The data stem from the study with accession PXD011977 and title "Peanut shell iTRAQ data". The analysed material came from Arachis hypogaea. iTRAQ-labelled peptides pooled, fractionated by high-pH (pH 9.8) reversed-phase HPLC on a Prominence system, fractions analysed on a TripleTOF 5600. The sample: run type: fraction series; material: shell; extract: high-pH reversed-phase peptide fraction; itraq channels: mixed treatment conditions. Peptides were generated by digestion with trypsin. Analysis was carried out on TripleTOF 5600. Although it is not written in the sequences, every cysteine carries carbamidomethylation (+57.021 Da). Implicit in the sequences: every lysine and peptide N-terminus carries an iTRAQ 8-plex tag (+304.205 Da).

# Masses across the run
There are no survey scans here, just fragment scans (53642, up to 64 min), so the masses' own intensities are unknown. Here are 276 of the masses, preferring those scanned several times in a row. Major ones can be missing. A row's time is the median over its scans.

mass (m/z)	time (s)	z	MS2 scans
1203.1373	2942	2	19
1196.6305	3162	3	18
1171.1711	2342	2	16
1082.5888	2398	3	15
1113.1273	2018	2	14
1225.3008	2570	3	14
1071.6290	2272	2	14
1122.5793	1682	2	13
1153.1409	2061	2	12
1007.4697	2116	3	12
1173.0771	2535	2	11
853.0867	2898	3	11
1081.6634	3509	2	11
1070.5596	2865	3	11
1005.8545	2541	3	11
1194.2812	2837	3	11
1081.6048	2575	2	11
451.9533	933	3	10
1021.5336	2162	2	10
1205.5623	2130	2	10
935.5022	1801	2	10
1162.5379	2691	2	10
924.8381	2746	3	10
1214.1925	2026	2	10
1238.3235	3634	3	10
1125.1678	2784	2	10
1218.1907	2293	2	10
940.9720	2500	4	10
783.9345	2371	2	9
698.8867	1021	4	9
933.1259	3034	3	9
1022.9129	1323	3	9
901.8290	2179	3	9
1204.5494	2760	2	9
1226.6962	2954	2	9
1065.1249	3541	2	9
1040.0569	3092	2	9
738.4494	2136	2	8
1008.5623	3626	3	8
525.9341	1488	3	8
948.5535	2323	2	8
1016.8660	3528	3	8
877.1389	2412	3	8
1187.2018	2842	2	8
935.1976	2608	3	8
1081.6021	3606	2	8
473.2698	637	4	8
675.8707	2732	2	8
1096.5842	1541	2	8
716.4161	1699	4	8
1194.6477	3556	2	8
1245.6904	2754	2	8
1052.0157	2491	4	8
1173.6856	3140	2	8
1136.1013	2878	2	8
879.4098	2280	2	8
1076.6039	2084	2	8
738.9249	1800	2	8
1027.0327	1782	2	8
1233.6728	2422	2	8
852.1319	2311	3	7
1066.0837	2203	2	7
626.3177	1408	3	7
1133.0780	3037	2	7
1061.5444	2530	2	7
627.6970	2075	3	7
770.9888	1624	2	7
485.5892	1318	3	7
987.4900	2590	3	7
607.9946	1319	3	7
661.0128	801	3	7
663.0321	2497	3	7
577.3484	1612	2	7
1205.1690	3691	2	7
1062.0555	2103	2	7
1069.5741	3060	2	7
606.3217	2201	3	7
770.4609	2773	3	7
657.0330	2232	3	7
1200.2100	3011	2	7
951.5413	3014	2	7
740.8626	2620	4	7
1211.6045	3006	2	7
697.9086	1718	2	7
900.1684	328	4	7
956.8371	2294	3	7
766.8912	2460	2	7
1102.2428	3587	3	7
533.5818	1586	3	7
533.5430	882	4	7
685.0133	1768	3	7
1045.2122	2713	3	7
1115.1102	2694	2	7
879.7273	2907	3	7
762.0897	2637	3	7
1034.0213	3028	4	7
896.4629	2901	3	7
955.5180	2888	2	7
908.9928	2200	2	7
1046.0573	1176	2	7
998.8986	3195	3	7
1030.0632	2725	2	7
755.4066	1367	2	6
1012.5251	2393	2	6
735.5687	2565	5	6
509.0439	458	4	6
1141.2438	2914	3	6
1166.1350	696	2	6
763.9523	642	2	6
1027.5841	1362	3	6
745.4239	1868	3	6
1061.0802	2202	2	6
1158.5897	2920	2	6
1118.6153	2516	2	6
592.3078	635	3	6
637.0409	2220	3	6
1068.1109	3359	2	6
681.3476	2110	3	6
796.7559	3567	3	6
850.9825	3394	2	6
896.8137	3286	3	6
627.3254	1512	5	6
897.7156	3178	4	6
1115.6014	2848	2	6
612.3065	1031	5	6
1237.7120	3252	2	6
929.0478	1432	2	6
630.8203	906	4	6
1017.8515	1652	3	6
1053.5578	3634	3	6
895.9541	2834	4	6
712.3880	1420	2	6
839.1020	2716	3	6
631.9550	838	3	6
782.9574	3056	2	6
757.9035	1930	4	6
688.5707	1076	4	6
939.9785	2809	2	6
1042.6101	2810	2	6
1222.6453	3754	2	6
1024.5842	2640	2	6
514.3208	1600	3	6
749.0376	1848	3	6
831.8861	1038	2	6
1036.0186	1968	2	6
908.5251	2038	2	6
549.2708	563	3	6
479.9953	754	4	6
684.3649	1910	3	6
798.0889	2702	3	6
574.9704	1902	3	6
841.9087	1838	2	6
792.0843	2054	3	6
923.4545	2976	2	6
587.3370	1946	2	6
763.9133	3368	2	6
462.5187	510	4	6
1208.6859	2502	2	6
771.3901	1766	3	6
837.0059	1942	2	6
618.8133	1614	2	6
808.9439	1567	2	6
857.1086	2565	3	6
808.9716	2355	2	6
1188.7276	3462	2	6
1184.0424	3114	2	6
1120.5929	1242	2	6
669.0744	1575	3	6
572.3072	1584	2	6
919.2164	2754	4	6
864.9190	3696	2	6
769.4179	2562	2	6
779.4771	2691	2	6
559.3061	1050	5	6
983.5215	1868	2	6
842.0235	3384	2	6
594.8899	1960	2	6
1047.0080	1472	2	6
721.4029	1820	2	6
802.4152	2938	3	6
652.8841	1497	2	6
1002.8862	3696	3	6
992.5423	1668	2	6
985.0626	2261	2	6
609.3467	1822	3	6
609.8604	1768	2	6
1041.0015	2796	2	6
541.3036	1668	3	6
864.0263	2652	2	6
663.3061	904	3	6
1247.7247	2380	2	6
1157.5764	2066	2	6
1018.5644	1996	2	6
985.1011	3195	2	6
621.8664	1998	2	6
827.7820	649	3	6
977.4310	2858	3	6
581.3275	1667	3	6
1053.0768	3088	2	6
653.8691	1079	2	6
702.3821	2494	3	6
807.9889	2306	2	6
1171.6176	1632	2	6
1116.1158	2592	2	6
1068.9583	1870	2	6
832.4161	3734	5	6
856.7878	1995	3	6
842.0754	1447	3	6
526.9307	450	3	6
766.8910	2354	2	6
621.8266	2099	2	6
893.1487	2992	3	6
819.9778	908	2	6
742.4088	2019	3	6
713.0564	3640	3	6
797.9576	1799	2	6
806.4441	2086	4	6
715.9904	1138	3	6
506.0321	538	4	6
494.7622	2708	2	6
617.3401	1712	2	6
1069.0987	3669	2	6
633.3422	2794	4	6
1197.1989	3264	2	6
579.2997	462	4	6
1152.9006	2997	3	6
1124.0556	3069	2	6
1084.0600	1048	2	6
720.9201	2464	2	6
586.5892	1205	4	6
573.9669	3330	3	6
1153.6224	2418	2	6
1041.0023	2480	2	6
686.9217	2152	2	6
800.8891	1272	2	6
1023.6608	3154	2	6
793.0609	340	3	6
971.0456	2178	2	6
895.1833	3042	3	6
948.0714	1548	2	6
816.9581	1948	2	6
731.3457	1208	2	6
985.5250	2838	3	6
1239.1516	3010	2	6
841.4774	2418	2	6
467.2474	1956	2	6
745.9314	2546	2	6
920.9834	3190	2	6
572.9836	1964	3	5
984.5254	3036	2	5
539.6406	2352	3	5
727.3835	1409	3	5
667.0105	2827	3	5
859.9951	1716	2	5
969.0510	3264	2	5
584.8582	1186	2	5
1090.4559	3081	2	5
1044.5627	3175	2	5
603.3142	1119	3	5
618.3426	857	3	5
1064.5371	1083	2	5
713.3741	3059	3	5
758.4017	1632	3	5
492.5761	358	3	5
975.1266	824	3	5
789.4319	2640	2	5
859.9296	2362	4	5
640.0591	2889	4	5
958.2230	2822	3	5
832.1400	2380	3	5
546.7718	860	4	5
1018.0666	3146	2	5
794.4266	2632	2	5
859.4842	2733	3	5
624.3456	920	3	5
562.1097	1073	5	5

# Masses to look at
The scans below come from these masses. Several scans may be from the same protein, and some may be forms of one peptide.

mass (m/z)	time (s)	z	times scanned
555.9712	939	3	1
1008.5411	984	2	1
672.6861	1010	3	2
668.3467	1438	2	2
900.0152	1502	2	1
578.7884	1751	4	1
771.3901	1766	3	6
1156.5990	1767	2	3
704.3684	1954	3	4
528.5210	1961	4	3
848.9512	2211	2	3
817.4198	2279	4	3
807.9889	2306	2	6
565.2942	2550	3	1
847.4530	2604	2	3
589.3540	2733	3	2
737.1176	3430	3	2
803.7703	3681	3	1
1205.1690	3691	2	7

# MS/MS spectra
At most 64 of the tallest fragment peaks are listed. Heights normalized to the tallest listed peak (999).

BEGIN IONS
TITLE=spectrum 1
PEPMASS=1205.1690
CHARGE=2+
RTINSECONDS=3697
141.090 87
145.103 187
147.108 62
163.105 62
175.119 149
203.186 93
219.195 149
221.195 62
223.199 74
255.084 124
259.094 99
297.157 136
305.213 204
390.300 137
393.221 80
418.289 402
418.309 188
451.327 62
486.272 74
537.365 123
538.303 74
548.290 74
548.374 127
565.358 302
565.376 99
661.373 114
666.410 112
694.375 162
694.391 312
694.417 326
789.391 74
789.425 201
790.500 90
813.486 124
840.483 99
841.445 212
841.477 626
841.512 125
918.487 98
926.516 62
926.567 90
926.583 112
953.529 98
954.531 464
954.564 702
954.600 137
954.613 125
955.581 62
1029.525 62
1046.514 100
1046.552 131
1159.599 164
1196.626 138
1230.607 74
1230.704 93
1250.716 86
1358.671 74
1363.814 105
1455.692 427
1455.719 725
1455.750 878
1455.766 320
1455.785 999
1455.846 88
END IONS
Peak annotations:
- y1, 175.12
- int(PQA), 297.16
- cleaved tag, 305.21
- a1, 390.30
- b1, 418.29
- int(FLPQ), 486.27
- a2, 537.37
- int(PQAIQ), 538.30
- y4, 548.29
- b2, 565.36
- y5, 661.37
- a3, 666.41
- b3, 694.42
- y6, 789.43
- a4, 813.49
- b4, 841.48
- y7, 918.49
- a5, 926.57
- b5, 954.56
- y8, 1046.51
- y9, 1159.60
- precursor-NH3^2+, 1196.63
- b8, 1250.72
- b9, 1363.81
- y12, 1455.77
Best match: LFEFLPQAIQEQLMLER
Confidence: 99%

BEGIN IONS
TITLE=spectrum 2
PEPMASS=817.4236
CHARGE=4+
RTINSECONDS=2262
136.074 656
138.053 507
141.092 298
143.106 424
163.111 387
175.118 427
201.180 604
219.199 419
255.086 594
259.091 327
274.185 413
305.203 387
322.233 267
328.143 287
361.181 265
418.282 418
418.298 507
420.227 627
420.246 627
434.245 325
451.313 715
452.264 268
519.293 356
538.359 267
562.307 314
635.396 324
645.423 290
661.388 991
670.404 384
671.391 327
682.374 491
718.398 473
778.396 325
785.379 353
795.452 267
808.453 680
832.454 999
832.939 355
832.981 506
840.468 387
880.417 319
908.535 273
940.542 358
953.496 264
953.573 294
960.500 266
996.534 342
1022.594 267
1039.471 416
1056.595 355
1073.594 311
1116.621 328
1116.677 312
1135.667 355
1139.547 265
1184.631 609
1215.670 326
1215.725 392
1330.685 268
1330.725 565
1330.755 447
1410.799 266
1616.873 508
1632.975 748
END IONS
Peak annotations: none
Best match: unidentified

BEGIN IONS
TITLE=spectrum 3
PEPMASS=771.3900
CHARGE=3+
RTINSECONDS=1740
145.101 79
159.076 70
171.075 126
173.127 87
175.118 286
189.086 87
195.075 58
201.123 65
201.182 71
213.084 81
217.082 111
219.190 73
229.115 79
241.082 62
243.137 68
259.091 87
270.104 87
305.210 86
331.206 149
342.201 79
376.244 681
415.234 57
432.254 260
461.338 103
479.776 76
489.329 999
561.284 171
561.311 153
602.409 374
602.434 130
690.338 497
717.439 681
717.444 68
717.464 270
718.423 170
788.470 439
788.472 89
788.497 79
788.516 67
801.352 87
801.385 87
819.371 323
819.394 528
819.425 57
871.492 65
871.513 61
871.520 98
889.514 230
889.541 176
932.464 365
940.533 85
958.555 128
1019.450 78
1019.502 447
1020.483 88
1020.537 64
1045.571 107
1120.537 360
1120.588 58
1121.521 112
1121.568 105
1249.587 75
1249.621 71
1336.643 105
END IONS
Peak annotations:
- int(TG), 159.08
- int(TS-H2O), 171.08
- int(SL-CO), 173.13
- y1, 175.12
- int(TS), 189.09
- int(SL), 201.12
- int(SE), 217.08
- int(ID), 229.12
- int(EE-H2O), 241.08
- int(EE), 259.09
- cleaved tag, 305.21
- y3, 331.21
- int(LID), 342.20
- b1, 376.24
- y4-NH3, 415.23
- y4, 432.25
- a2, 461.34
- b2, 489.33
- b3, 602.41
- y6, 690.34
- b4, 717.44
- b5, 788.47
- y7-H2O, 801.39
- y7, 819.39
- b6-H2O, 871.52
- b6, 889.54
- y8, 932.46
- b7-H2O, 958.56
- y9, 1019.50
- b8-H2O, 1045.57
- y10, 1120.54
- y11, 1249.59
- y12, 1336.64
Best match: ALIDATSSETSLEEETGVR
Confidence: 99%

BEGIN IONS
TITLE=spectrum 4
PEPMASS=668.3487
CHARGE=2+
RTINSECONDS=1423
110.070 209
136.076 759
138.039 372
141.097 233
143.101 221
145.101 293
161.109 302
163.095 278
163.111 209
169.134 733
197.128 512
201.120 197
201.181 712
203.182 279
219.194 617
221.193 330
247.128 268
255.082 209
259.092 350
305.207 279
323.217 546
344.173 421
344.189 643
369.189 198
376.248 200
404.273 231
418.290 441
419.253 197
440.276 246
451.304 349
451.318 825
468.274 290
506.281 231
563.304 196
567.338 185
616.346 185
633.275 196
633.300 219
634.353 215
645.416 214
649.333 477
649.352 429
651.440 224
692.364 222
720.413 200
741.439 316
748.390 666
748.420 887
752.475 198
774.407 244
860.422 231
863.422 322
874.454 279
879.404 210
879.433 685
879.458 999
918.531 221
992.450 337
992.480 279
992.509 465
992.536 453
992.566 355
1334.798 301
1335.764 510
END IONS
Peak annotations:
- y2, 247.13
- b3, 649.35
- b4, 748.42
- b5, 879.46
- b6, 992.54
Best match: TNEVMIPVE
Confidence: 90%

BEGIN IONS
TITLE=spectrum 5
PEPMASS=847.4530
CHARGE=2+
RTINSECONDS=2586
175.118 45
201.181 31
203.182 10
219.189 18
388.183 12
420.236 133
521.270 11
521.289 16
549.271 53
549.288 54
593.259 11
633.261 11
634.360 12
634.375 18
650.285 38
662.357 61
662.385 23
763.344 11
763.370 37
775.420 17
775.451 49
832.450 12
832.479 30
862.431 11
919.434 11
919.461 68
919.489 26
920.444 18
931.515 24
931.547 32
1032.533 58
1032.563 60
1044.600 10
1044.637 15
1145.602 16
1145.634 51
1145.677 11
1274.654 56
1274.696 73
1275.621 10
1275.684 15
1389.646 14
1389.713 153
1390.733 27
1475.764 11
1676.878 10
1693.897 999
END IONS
Peak annotations:
- y1, 175.12
- y3-NH3, 388.18
- b1, 420.24
- a2, 521.29
- b2, 549.29
- y6-NH3, 633.26
- a3, 634.38
- y6, 650.29
- b3, 662.36
- y7, 763.37
- b4, 775.45
- b5, 832.48
- y8, 862.43
- y9, 919.46
- b6, 931.55
- y10, 1032.56
- b7, 1044.64
- y11, 1145.63
- y12, 1274.70
- b11, 1390.73
- precursor, 1693.90
Best match: DEILGVIGGMTER
Confidence: 99%

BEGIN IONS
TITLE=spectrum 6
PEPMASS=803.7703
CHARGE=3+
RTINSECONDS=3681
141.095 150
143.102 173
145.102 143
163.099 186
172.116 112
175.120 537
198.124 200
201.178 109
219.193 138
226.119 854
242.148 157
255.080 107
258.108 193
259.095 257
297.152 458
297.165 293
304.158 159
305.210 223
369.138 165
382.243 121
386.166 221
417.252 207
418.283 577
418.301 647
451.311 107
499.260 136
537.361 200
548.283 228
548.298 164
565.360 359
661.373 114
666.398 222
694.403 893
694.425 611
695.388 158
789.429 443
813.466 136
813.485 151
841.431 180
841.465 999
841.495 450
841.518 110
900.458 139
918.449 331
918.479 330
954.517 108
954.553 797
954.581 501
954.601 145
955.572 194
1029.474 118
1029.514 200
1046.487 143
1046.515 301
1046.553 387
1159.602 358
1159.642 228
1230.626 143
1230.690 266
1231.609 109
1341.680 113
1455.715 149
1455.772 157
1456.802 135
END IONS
Same neutral mass as scan 1, at another charge and at about the same time. Recurring here: scan 1's y1, y4, y5, y6, y7, y8, y9 and y12.
Peak annotations:
- y1, 175.12
- int(PQ-CO), 198.12
- int(PQ), 226.12
- int(IQ), 242.15
- int(QE), 258.11
- int(PQA), 297.15
- y2, 304.16
- cleaved tag, 305.21
- int(QEQ), 386.17
- y3, 417.25
- b1, 418.30
- a2, 537.36
- y4, 548.28
- b2, 565.36
- y5, 661.37
- b3, 694.40
- y6, 789.43
- b4, 841.47
- y7-H2O, 900.46
- y7, 918.48
- b5, 954.55
- y8-NH3, 1029.51
- y8, 1046.52
- y9, 1159.60
- y11-NH3, 1341.68
- y12, 1455.77
Best match: LFEFLPQAIQEQLMLER
Confidence: 99%

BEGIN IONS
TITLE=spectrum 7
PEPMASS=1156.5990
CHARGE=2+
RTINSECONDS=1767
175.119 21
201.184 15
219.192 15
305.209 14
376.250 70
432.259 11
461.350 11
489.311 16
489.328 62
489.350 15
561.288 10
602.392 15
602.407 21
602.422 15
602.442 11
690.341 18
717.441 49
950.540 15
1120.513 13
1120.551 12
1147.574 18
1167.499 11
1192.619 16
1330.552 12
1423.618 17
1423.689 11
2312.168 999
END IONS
Same neutral mass as scan 3, in a different charge state and at about the same time. Shared peaks include that scan's b1, b2, b3, b4, y1, y4, y6 and y10.
Peak annotations:
- y1, 175.12
- b1, 376.25
- y4, 432.26
- b2, 489.33
- y5, 561.29
- b3, 602.42
- y6, 690.34
- b4, 717.44
- y10, 1120.55
- precursor-H2O^2+, 1147.57
- b9, 1192.62
- precursor, 2312.17
Best match: ALIDATSSETSLEEETGVR
Confidence: 99%

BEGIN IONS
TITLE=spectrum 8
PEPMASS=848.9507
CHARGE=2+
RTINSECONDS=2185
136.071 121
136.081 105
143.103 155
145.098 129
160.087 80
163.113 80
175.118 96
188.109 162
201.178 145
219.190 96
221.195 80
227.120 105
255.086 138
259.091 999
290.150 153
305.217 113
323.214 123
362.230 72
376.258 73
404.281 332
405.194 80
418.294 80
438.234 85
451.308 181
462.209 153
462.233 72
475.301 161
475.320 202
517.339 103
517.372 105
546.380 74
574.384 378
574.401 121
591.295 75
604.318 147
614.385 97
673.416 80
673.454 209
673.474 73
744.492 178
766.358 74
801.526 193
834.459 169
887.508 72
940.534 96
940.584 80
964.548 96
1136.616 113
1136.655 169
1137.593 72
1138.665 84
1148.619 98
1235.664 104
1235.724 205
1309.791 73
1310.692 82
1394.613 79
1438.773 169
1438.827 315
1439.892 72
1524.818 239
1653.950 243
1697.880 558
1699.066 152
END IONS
Peak annotations:
- y1, 175.12
- b1, 362.23
- b3, 591.30
- y6, 604.32
Best match: GNDFELIPFGAGR
Confidence: 70%

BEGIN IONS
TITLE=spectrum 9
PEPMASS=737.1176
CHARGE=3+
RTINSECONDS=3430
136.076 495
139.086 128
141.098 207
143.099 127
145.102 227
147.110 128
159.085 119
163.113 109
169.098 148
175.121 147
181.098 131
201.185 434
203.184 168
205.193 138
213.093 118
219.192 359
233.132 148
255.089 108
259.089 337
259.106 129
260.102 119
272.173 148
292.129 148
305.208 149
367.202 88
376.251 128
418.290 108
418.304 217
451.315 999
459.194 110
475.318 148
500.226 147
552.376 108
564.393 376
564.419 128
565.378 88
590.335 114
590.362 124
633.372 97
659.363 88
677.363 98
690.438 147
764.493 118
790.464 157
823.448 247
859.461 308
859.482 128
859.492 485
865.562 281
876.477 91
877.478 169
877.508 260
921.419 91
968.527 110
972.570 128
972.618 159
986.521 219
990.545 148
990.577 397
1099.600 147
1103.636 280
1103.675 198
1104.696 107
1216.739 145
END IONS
Peak annotations:
- b1, 418.29
- y1, 451.32
- b2, 475.32
- y2, 564.39
- b3, 590.34
- b4-H2O, 659.36
- b4, 677.36
- b5, 790.46
- b6-H2O, 859.48
- y5, 865.56
- b6, 877.51
- b7-H2O, 972.57
- b7, 990.58
- b8, 1103.68
- b9, 1216.74
Best match: LGDSLSLIIQTSLLK
Confidence: 99%

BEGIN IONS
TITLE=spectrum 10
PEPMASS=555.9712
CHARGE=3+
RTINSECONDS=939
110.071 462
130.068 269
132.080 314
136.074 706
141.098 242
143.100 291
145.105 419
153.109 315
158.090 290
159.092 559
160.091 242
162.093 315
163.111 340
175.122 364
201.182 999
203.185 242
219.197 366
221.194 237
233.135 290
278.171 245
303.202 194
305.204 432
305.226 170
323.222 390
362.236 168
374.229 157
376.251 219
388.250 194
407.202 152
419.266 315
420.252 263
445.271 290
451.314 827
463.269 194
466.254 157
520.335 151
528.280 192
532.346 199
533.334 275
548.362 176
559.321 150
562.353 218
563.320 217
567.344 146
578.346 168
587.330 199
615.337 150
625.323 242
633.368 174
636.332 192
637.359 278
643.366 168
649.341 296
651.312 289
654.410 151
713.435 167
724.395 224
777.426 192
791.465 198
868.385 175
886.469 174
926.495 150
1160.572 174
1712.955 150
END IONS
Peak annotations:
- y1-NH3, 158.09
- y1, 175.12
- b1, 376.25
- b2, 532.35
- b8^2+, 649.34
- y7, 886.47
Best match: ARTFFNQQPPR
Confidence: 90%

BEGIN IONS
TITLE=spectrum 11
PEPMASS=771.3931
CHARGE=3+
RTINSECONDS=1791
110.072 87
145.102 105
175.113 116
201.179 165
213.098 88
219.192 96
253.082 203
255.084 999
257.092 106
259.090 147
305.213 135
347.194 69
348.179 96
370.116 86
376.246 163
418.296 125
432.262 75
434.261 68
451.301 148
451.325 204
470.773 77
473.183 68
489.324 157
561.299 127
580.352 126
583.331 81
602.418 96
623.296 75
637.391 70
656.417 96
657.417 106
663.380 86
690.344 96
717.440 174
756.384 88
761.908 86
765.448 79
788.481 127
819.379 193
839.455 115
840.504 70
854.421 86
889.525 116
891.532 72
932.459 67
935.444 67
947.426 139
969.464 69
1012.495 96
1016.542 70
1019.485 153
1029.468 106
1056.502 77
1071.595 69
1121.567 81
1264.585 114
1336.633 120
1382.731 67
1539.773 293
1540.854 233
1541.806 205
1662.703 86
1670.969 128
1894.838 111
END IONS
Same precursor as scan 3. Shared peaks include scan 3's b5, b6, y4, y6, y7, y8, y9 and y12.
Peak annotations:
- cleaved tag, 305.21
- b1, 376.25
- y4, 432.26
- y5, 561.30
- b3, 602.42
- y6, 690.34
- b4, 717.44
- b5, 788.48
- y7, 819.38
- b6, 889.53
- y8, 932.46
- y9, 1019.49
- y12, 1336.63
Best match: ALIDATSSETSLEEETGVR
Confidence: 99%

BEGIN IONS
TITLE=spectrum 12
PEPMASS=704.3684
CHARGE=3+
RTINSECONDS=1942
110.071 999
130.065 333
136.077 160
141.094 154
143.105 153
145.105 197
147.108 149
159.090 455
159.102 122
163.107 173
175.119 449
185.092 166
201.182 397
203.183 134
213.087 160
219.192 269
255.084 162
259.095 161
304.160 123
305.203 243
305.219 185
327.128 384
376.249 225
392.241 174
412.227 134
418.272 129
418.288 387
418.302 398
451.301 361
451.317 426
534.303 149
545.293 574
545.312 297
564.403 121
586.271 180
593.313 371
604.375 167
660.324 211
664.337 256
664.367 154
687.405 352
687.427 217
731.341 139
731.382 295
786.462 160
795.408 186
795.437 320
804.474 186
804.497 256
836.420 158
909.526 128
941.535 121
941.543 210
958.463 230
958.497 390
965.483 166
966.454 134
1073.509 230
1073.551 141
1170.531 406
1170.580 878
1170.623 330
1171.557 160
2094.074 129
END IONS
Peak annotations:
- imm(H), 110.07
- imm(W), 159.09
- y1, 175.12
- y2, 304.16
- int(PDN), 327.13
- b1, 418.30
- y4, 545.31
- b2, 604.38
- y5, 660.32
- b3-H2O, 687.41
- y6, 731.38
- b4, 804.50
- b5, 941.54
- y8, 958.50
- y9, 1073.51
- y10, 1170.58
Best match: IWTVHPDNIADQLER
Confidence: 99%

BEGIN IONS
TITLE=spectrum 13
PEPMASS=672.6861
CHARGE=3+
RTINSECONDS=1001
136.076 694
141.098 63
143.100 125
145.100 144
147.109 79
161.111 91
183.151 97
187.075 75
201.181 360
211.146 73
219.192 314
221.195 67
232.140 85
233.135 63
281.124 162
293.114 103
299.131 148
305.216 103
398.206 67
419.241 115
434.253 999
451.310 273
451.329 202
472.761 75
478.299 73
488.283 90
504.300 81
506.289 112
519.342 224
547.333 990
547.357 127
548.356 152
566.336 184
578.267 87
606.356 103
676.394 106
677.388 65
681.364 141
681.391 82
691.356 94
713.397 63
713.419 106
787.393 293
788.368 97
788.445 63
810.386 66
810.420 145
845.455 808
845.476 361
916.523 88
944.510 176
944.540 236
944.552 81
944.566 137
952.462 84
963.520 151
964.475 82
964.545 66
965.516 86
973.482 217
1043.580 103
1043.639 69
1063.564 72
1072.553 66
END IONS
Peak annotations:
- imm(Y), 136.08
- int(IP-CO), 183.15
- int(IP), 211.15
- int(YE), 293.11
- int(PSNV), 398.21
- b1, 434.25
- y1, 451.31
- a2, 519.34
- b2, 547.33
- y2, 566.34
- y3, 681.36
- b4-H2O, 713.42
- y4, 810.42
- b5, 845.48
- b6, 944.54
- y5, 973.48
- y6, 1072.55
Best match: EIPSNVVYEDDK
Confidence: 99%

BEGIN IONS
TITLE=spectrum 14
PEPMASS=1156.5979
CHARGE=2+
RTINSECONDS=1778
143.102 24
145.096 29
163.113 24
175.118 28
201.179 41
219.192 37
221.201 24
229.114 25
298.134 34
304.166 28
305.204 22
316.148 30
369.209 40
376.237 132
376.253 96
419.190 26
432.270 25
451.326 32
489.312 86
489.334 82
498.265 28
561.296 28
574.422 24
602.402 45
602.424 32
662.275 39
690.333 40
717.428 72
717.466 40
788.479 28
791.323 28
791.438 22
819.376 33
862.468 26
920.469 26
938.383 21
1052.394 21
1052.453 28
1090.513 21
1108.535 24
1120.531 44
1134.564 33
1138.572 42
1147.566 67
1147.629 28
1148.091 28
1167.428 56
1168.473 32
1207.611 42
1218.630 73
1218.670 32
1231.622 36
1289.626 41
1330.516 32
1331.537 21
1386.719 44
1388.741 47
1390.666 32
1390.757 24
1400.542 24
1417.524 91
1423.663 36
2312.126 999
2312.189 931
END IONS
Same precursor as scan 7 and at about the same time. Recurring here: scan 7's b1, b2, b3, b4, y1, y5, y6 and y10.
Peak annotations:
- y1, 175.12
- b1, 376.25
- b2, 489.33
- y5, 561.30
- a3, 574.42
- b3, 602.42
- y6, 690.33
- b4, 717.43
- b5, 788.48
- y7, 819.38
- y10, 1120.53
- precursor-H2O^2+, 1147.57
- precursor-NH3^2+, 1148.09
- y13, 1423.66
Best match: ALIDATSSETSLEEETGVR
Confidence: 90%

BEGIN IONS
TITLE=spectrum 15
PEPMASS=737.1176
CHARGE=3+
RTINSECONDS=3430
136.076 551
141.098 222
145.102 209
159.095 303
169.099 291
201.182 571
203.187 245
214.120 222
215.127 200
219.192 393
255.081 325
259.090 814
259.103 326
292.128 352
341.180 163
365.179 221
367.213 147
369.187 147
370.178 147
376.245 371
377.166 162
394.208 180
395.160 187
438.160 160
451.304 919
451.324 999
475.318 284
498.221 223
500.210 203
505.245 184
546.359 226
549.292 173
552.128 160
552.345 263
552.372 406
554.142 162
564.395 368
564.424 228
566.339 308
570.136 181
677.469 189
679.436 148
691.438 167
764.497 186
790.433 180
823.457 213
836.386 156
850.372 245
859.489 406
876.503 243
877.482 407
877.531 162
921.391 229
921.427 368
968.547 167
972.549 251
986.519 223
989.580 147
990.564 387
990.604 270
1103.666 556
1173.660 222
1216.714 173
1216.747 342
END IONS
Same precursor as scan 9 and at about the same time. Shared peaks include that scan's b2, b7, b8, b9, y1 and y2.
Peak annotations:
- y1, 451.32
- b2, 475.32
- y2, 564.40
- b6-H2O, 859.49
- b6, 877.48
- b7-H2O, 972.55
- b7, 990.56
- b8, 1103.67
- b9, 1216.75
Best match: LGDSLSLIIQTSLLK
Confidence: 99%

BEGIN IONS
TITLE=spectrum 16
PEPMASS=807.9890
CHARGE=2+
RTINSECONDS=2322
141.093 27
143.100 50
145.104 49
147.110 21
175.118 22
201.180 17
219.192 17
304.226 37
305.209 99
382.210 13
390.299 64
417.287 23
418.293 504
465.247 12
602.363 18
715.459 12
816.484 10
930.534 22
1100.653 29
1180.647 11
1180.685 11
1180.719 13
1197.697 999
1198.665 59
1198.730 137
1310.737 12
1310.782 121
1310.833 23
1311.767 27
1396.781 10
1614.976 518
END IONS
Peak annotations:
- y1, 175.12
- int(PGLN), 382.21
- a1, 390.30
- b1, 418.29
- y6, 602.36
- y7, 715.46
- y8, 816.48
- y9, 930.53
- y11, 1100.65
- y12-NH3, 1180.69
- y12, 1197.70
- precursor, 1614.98
Best match: IPGLNTLGVSLAR
Confidence: 99%

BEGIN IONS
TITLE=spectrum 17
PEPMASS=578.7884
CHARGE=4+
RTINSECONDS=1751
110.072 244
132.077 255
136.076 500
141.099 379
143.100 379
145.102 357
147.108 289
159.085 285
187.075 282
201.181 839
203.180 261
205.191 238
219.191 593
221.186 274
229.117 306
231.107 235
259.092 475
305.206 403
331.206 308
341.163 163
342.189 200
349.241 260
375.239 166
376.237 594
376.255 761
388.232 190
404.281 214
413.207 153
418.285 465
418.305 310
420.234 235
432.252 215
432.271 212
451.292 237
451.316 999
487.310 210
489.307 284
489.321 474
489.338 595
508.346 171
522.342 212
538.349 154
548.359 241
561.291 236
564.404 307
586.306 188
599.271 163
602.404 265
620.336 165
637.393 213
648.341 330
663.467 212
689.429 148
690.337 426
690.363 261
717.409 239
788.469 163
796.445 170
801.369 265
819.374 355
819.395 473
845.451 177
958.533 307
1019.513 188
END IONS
The same neutral mass as scan 3, at another charge and at about the same time. Recurring here: scan 3's b2, b3, b5, y3, y4, y6 and y9.
Peak annotations:
- y3, 331.21
- b1, 376.26
- y4, 432.25
- b2, 489.34
- y5, 561.29
- b3, 602.40
- y6, 690.34
- b5, 788.47
- y7-H2O, 801.37
- y7, 819.37
- b7-H2O, 958.53
- y9, 1019.51
Best match: ALIDATSSETSLEEETGVR
Confidence: 99%

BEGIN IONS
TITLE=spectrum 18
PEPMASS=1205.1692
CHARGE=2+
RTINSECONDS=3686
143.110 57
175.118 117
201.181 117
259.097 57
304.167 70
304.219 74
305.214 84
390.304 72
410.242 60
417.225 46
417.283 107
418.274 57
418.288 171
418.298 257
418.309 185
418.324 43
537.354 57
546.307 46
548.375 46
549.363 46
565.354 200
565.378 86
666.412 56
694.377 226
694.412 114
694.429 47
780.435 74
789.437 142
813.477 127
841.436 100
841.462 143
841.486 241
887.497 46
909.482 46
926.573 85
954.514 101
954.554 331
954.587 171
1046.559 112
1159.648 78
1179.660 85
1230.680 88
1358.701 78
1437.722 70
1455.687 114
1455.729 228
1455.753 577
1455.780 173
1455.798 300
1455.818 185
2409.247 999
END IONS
The same precursor as scan 1 and at about the same time. Recurring here: scan 1's b1, b2, b3, b4, b5, y1, y6 and y12.
Peak annotations:
- y1, 175.12
- y2, 304.17
- a1, 390.30
- b1, 418.30
- b2, 565.35
- a3, 666.41
- b3, 694.41
- y6, 789.44
- a4, 813.48
- b4, 841.49
- b5, 954.55
- b7, 1179.66
- y11, 1358.70
- y12-H2O, 1437.72
- y12, 1455.75
Best match: LFEFLPQAIQEQLMLER
Confidence: 99%

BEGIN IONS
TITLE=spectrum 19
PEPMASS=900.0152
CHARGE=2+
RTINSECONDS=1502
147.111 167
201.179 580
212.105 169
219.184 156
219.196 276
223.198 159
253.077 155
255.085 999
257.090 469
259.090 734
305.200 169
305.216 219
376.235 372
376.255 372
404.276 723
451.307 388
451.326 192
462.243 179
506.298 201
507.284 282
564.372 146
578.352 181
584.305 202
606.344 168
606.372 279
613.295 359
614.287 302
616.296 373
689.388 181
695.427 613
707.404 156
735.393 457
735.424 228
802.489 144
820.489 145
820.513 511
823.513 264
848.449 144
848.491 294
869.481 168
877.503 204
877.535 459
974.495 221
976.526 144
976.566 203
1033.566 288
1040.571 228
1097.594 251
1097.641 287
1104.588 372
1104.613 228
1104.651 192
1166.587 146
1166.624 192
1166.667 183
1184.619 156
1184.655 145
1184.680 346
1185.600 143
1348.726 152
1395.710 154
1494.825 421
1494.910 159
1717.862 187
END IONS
Peak annotations:
- cleaved tag, 305.22
- b1, 376.26
- y1, 451.33
- b2, 507.28
- y3, 695.43
- a4, 707.40
- b4, 735.39
- a5, 820.49
- y5, 823.51
- b5, 848.49
- b6, 976.53
- b7, 1033.57
- b8, 1104.61
- b9-NH3, 1184.62
- b10, 1348.73
Best match: AMVELQGAPFK
Confidence: 99%

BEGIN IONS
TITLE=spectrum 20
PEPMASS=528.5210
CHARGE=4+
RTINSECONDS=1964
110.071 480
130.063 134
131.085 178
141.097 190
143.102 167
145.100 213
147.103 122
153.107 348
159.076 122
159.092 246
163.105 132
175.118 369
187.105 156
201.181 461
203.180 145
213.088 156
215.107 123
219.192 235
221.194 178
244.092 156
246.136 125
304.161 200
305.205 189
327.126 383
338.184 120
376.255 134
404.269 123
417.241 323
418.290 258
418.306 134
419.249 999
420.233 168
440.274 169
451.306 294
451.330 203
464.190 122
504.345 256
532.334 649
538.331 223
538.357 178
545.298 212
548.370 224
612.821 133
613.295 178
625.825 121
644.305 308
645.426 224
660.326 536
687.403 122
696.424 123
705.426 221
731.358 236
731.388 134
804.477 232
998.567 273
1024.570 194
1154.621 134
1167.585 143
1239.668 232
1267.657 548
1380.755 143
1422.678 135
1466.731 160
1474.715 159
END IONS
The same neutral mass as scan 12, at another charge and at about the same time. Shared peaks include that scan's y1, y2 and y5.
Peak annotations:
- imm(H), 110.07
- imm(W), 159.09
- y1, 175.12
- y2, 304.16
- int(PDN), 327.13
- y3, 417.24
- b1, 418.29
- y4, 545.30
- b8-NH3^2+, 625.83
- y5, 660.33
- b3-H2O, 687.40
- b3, 705.43
- y6, 731.36
- b4, 804.48
- a8, 1239.67
- b8, 1267.66
- b9, 1380.76
Best match: IWTVHPDNIADQLER
Confidence: 99%

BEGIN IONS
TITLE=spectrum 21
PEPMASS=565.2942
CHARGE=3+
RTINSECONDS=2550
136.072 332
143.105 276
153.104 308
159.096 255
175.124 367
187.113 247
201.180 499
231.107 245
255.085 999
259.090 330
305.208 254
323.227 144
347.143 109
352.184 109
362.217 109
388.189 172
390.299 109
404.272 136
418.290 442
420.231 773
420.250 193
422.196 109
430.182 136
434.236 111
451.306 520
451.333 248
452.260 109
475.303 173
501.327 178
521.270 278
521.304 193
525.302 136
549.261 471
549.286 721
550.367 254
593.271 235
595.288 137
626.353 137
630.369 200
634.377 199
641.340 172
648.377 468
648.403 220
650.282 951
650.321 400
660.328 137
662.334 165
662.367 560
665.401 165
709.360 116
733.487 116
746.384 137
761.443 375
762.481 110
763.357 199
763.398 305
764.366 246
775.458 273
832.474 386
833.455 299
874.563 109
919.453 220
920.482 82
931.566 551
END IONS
Same neutral mass as scan 5, in a different charge state. Shared peaks include scan 5's b1, b2, b3, b4, b5, y6 and y9.
Peak annotations:
- y3-NH3, 388.19
- b1, 420.23
- b2, 549.29
- y5, 593.27
- a3, 634.38
- y6, 650.28
- b3, 662.37
- b4, 775.46
- b5, 832.47
- y9, 919.45
Best match: DEILGVIGGMTER
Confidence: 99%

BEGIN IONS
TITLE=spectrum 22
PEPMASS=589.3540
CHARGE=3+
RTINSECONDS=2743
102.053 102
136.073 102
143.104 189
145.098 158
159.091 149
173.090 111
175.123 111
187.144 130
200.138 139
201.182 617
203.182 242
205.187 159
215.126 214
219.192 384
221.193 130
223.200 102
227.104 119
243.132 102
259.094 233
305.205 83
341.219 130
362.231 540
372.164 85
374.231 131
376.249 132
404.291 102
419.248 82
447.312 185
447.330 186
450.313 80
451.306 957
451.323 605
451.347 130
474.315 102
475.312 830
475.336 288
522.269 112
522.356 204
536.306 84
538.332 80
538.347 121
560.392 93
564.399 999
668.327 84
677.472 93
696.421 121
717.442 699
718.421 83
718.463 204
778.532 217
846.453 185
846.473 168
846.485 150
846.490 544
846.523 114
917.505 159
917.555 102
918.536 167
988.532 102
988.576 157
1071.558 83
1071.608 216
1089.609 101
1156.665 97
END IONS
Peak annotations:
- imm(E), 102.05
- b1, 362.23
- a2, 447.33
- y1, 451.32
- b2, 475.31
- y2, 564.40
- b4, 717.44
- y4, 778.53
- b5, 846.49
- b7, 988.58
- b8-H2O, 1071.61
- b8, 1089.61
Best match: GLLEEAATLIK
Confidence: 99%

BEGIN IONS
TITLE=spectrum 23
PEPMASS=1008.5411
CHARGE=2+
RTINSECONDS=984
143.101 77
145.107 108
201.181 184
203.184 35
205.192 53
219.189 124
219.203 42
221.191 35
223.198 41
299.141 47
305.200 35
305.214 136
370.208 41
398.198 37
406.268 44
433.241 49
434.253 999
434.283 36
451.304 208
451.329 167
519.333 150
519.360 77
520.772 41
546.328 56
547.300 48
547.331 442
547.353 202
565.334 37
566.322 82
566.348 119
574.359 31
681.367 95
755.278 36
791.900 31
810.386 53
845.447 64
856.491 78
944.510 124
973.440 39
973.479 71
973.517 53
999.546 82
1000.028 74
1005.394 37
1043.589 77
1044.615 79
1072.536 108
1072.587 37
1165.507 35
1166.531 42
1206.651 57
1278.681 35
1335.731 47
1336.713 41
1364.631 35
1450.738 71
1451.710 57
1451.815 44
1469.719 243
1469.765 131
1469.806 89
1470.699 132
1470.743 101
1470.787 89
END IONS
The same neutral mass as scan 13, at another charge and at about the same time. Recurring here: scan 13's b1, b2, y2, y3, y5 and y6.
Peak annotations:
- int(PSNV), 398.20
- a1, 406.27
- b1, 434.25
- b2, 547.33
- y2, 566.35
- y3, 681.37
- y5, 973.48
- precursor-H2O^2+, 999.55
- precursor-NH3^2+, 1000.03
- b7, 1043.59
- y6, 1072.54
- b8, 1206.65
- b9, 1335.73
- b10, 1450.74
- y10-H2O, 1451.71
- y10, 1469.77
Best match: EIPSNVVYEDDK
Confidence: 99%

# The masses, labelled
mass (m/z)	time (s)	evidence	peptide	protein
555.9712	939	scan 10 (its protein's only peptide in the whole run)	ARTFFNQQPPR	Uncharacterized protein (A0A445A104) (rests on one peptide)
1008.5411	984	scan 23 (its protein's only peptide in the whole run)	EIPSNVVYEDDK	HIT domain-containing protein (A0A445CC42) (rests on one peptide)
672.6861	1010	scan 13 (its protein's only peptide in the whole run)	EIPSNVVYEDDK	HIT domain-containing protein (A0A445CC42) (rests on one peptide)
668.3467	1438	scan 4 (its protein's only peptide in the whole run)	TNEVMIPVE	Heme-binding-like protein (A0A445EBP2) (rests on one peptide)
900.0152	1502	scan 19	AMVELQGAPFK	PFP-BETA
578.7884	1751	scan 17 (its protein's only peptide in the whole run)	ALIDATSSETSLEEETGVR	Aspartyl aminopeptidase (A0A445ATI1) (rests on one peptide)
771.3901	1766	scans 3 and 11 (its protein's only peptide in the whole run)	ALIDATSSETSLEEETGVR	Aspartyl aminopeptidase (A0A445ATI1) (rests on one peptide)
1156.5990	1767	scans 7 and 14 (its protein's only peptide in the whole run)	ALIDATSSETSLEEETGVR	Aspartyl aminopeptidase (A0A445ATI1) (rests on one peptide)
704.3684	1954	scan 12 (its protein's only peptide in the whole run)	IWTVHPDNIADQLER	Phospholipase A-2-activating protein (A0A445A8S8) (rests on one peptide)
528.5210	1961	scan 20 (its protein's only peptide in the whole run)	IWTVHPDNIADQLER	Phospholipase A-2-activating protein (A0A445A8S8) (rests on one peptide)
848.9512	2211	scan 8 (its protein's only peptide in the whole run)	GNDFELIPFGAGR (uncertain)	Uncharacterized protein (A0A445DWN4), if the peptide is right (rests on one peptide)
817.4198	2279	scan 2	no label	-
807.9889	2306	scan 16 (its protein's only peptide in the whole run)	IPGLNTLGVSLAR	Germin-like protein (A0A6B9V8Y1) (rests on one peptide)
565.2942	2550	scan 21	DEILGVIGGMTER	Stress-response A/B barrel domain-containing protein (A0A445EPH2)
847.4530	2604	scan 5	DEILGVIGGMTER	Stress-response A/B barrel domain-containing protein (A0A445EPH2)
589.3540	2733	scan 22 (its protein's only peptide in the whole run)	GLLEEAATLIK	Prokaryotic-type class I peptide chain release factors domain-containing protein (A0A445DCM6) (rests on one peptide)
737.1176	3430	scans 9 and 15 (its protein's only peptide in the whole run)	LGDSLSLIIQTSLLK	Malic enzyme N-terminal domain-containing protein (A0A445A335) (rests on one peptide)
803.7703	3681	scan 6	LFEFLPQAIQEQLMLER	PFP-BETA
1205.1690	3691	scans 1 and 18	LFEFLPQAIQEQLMLER	PFP-BETA

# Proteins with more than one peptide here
- Scans 1, 6, 18 and 19: 2 peptides of Pyrophosphate--fructose 6-phosphate 1-phosphotransferase subunit beta (PFP-BETA, A0A445DJS6). These scans cover residues 444-460 and 581-591 of its 634 residues.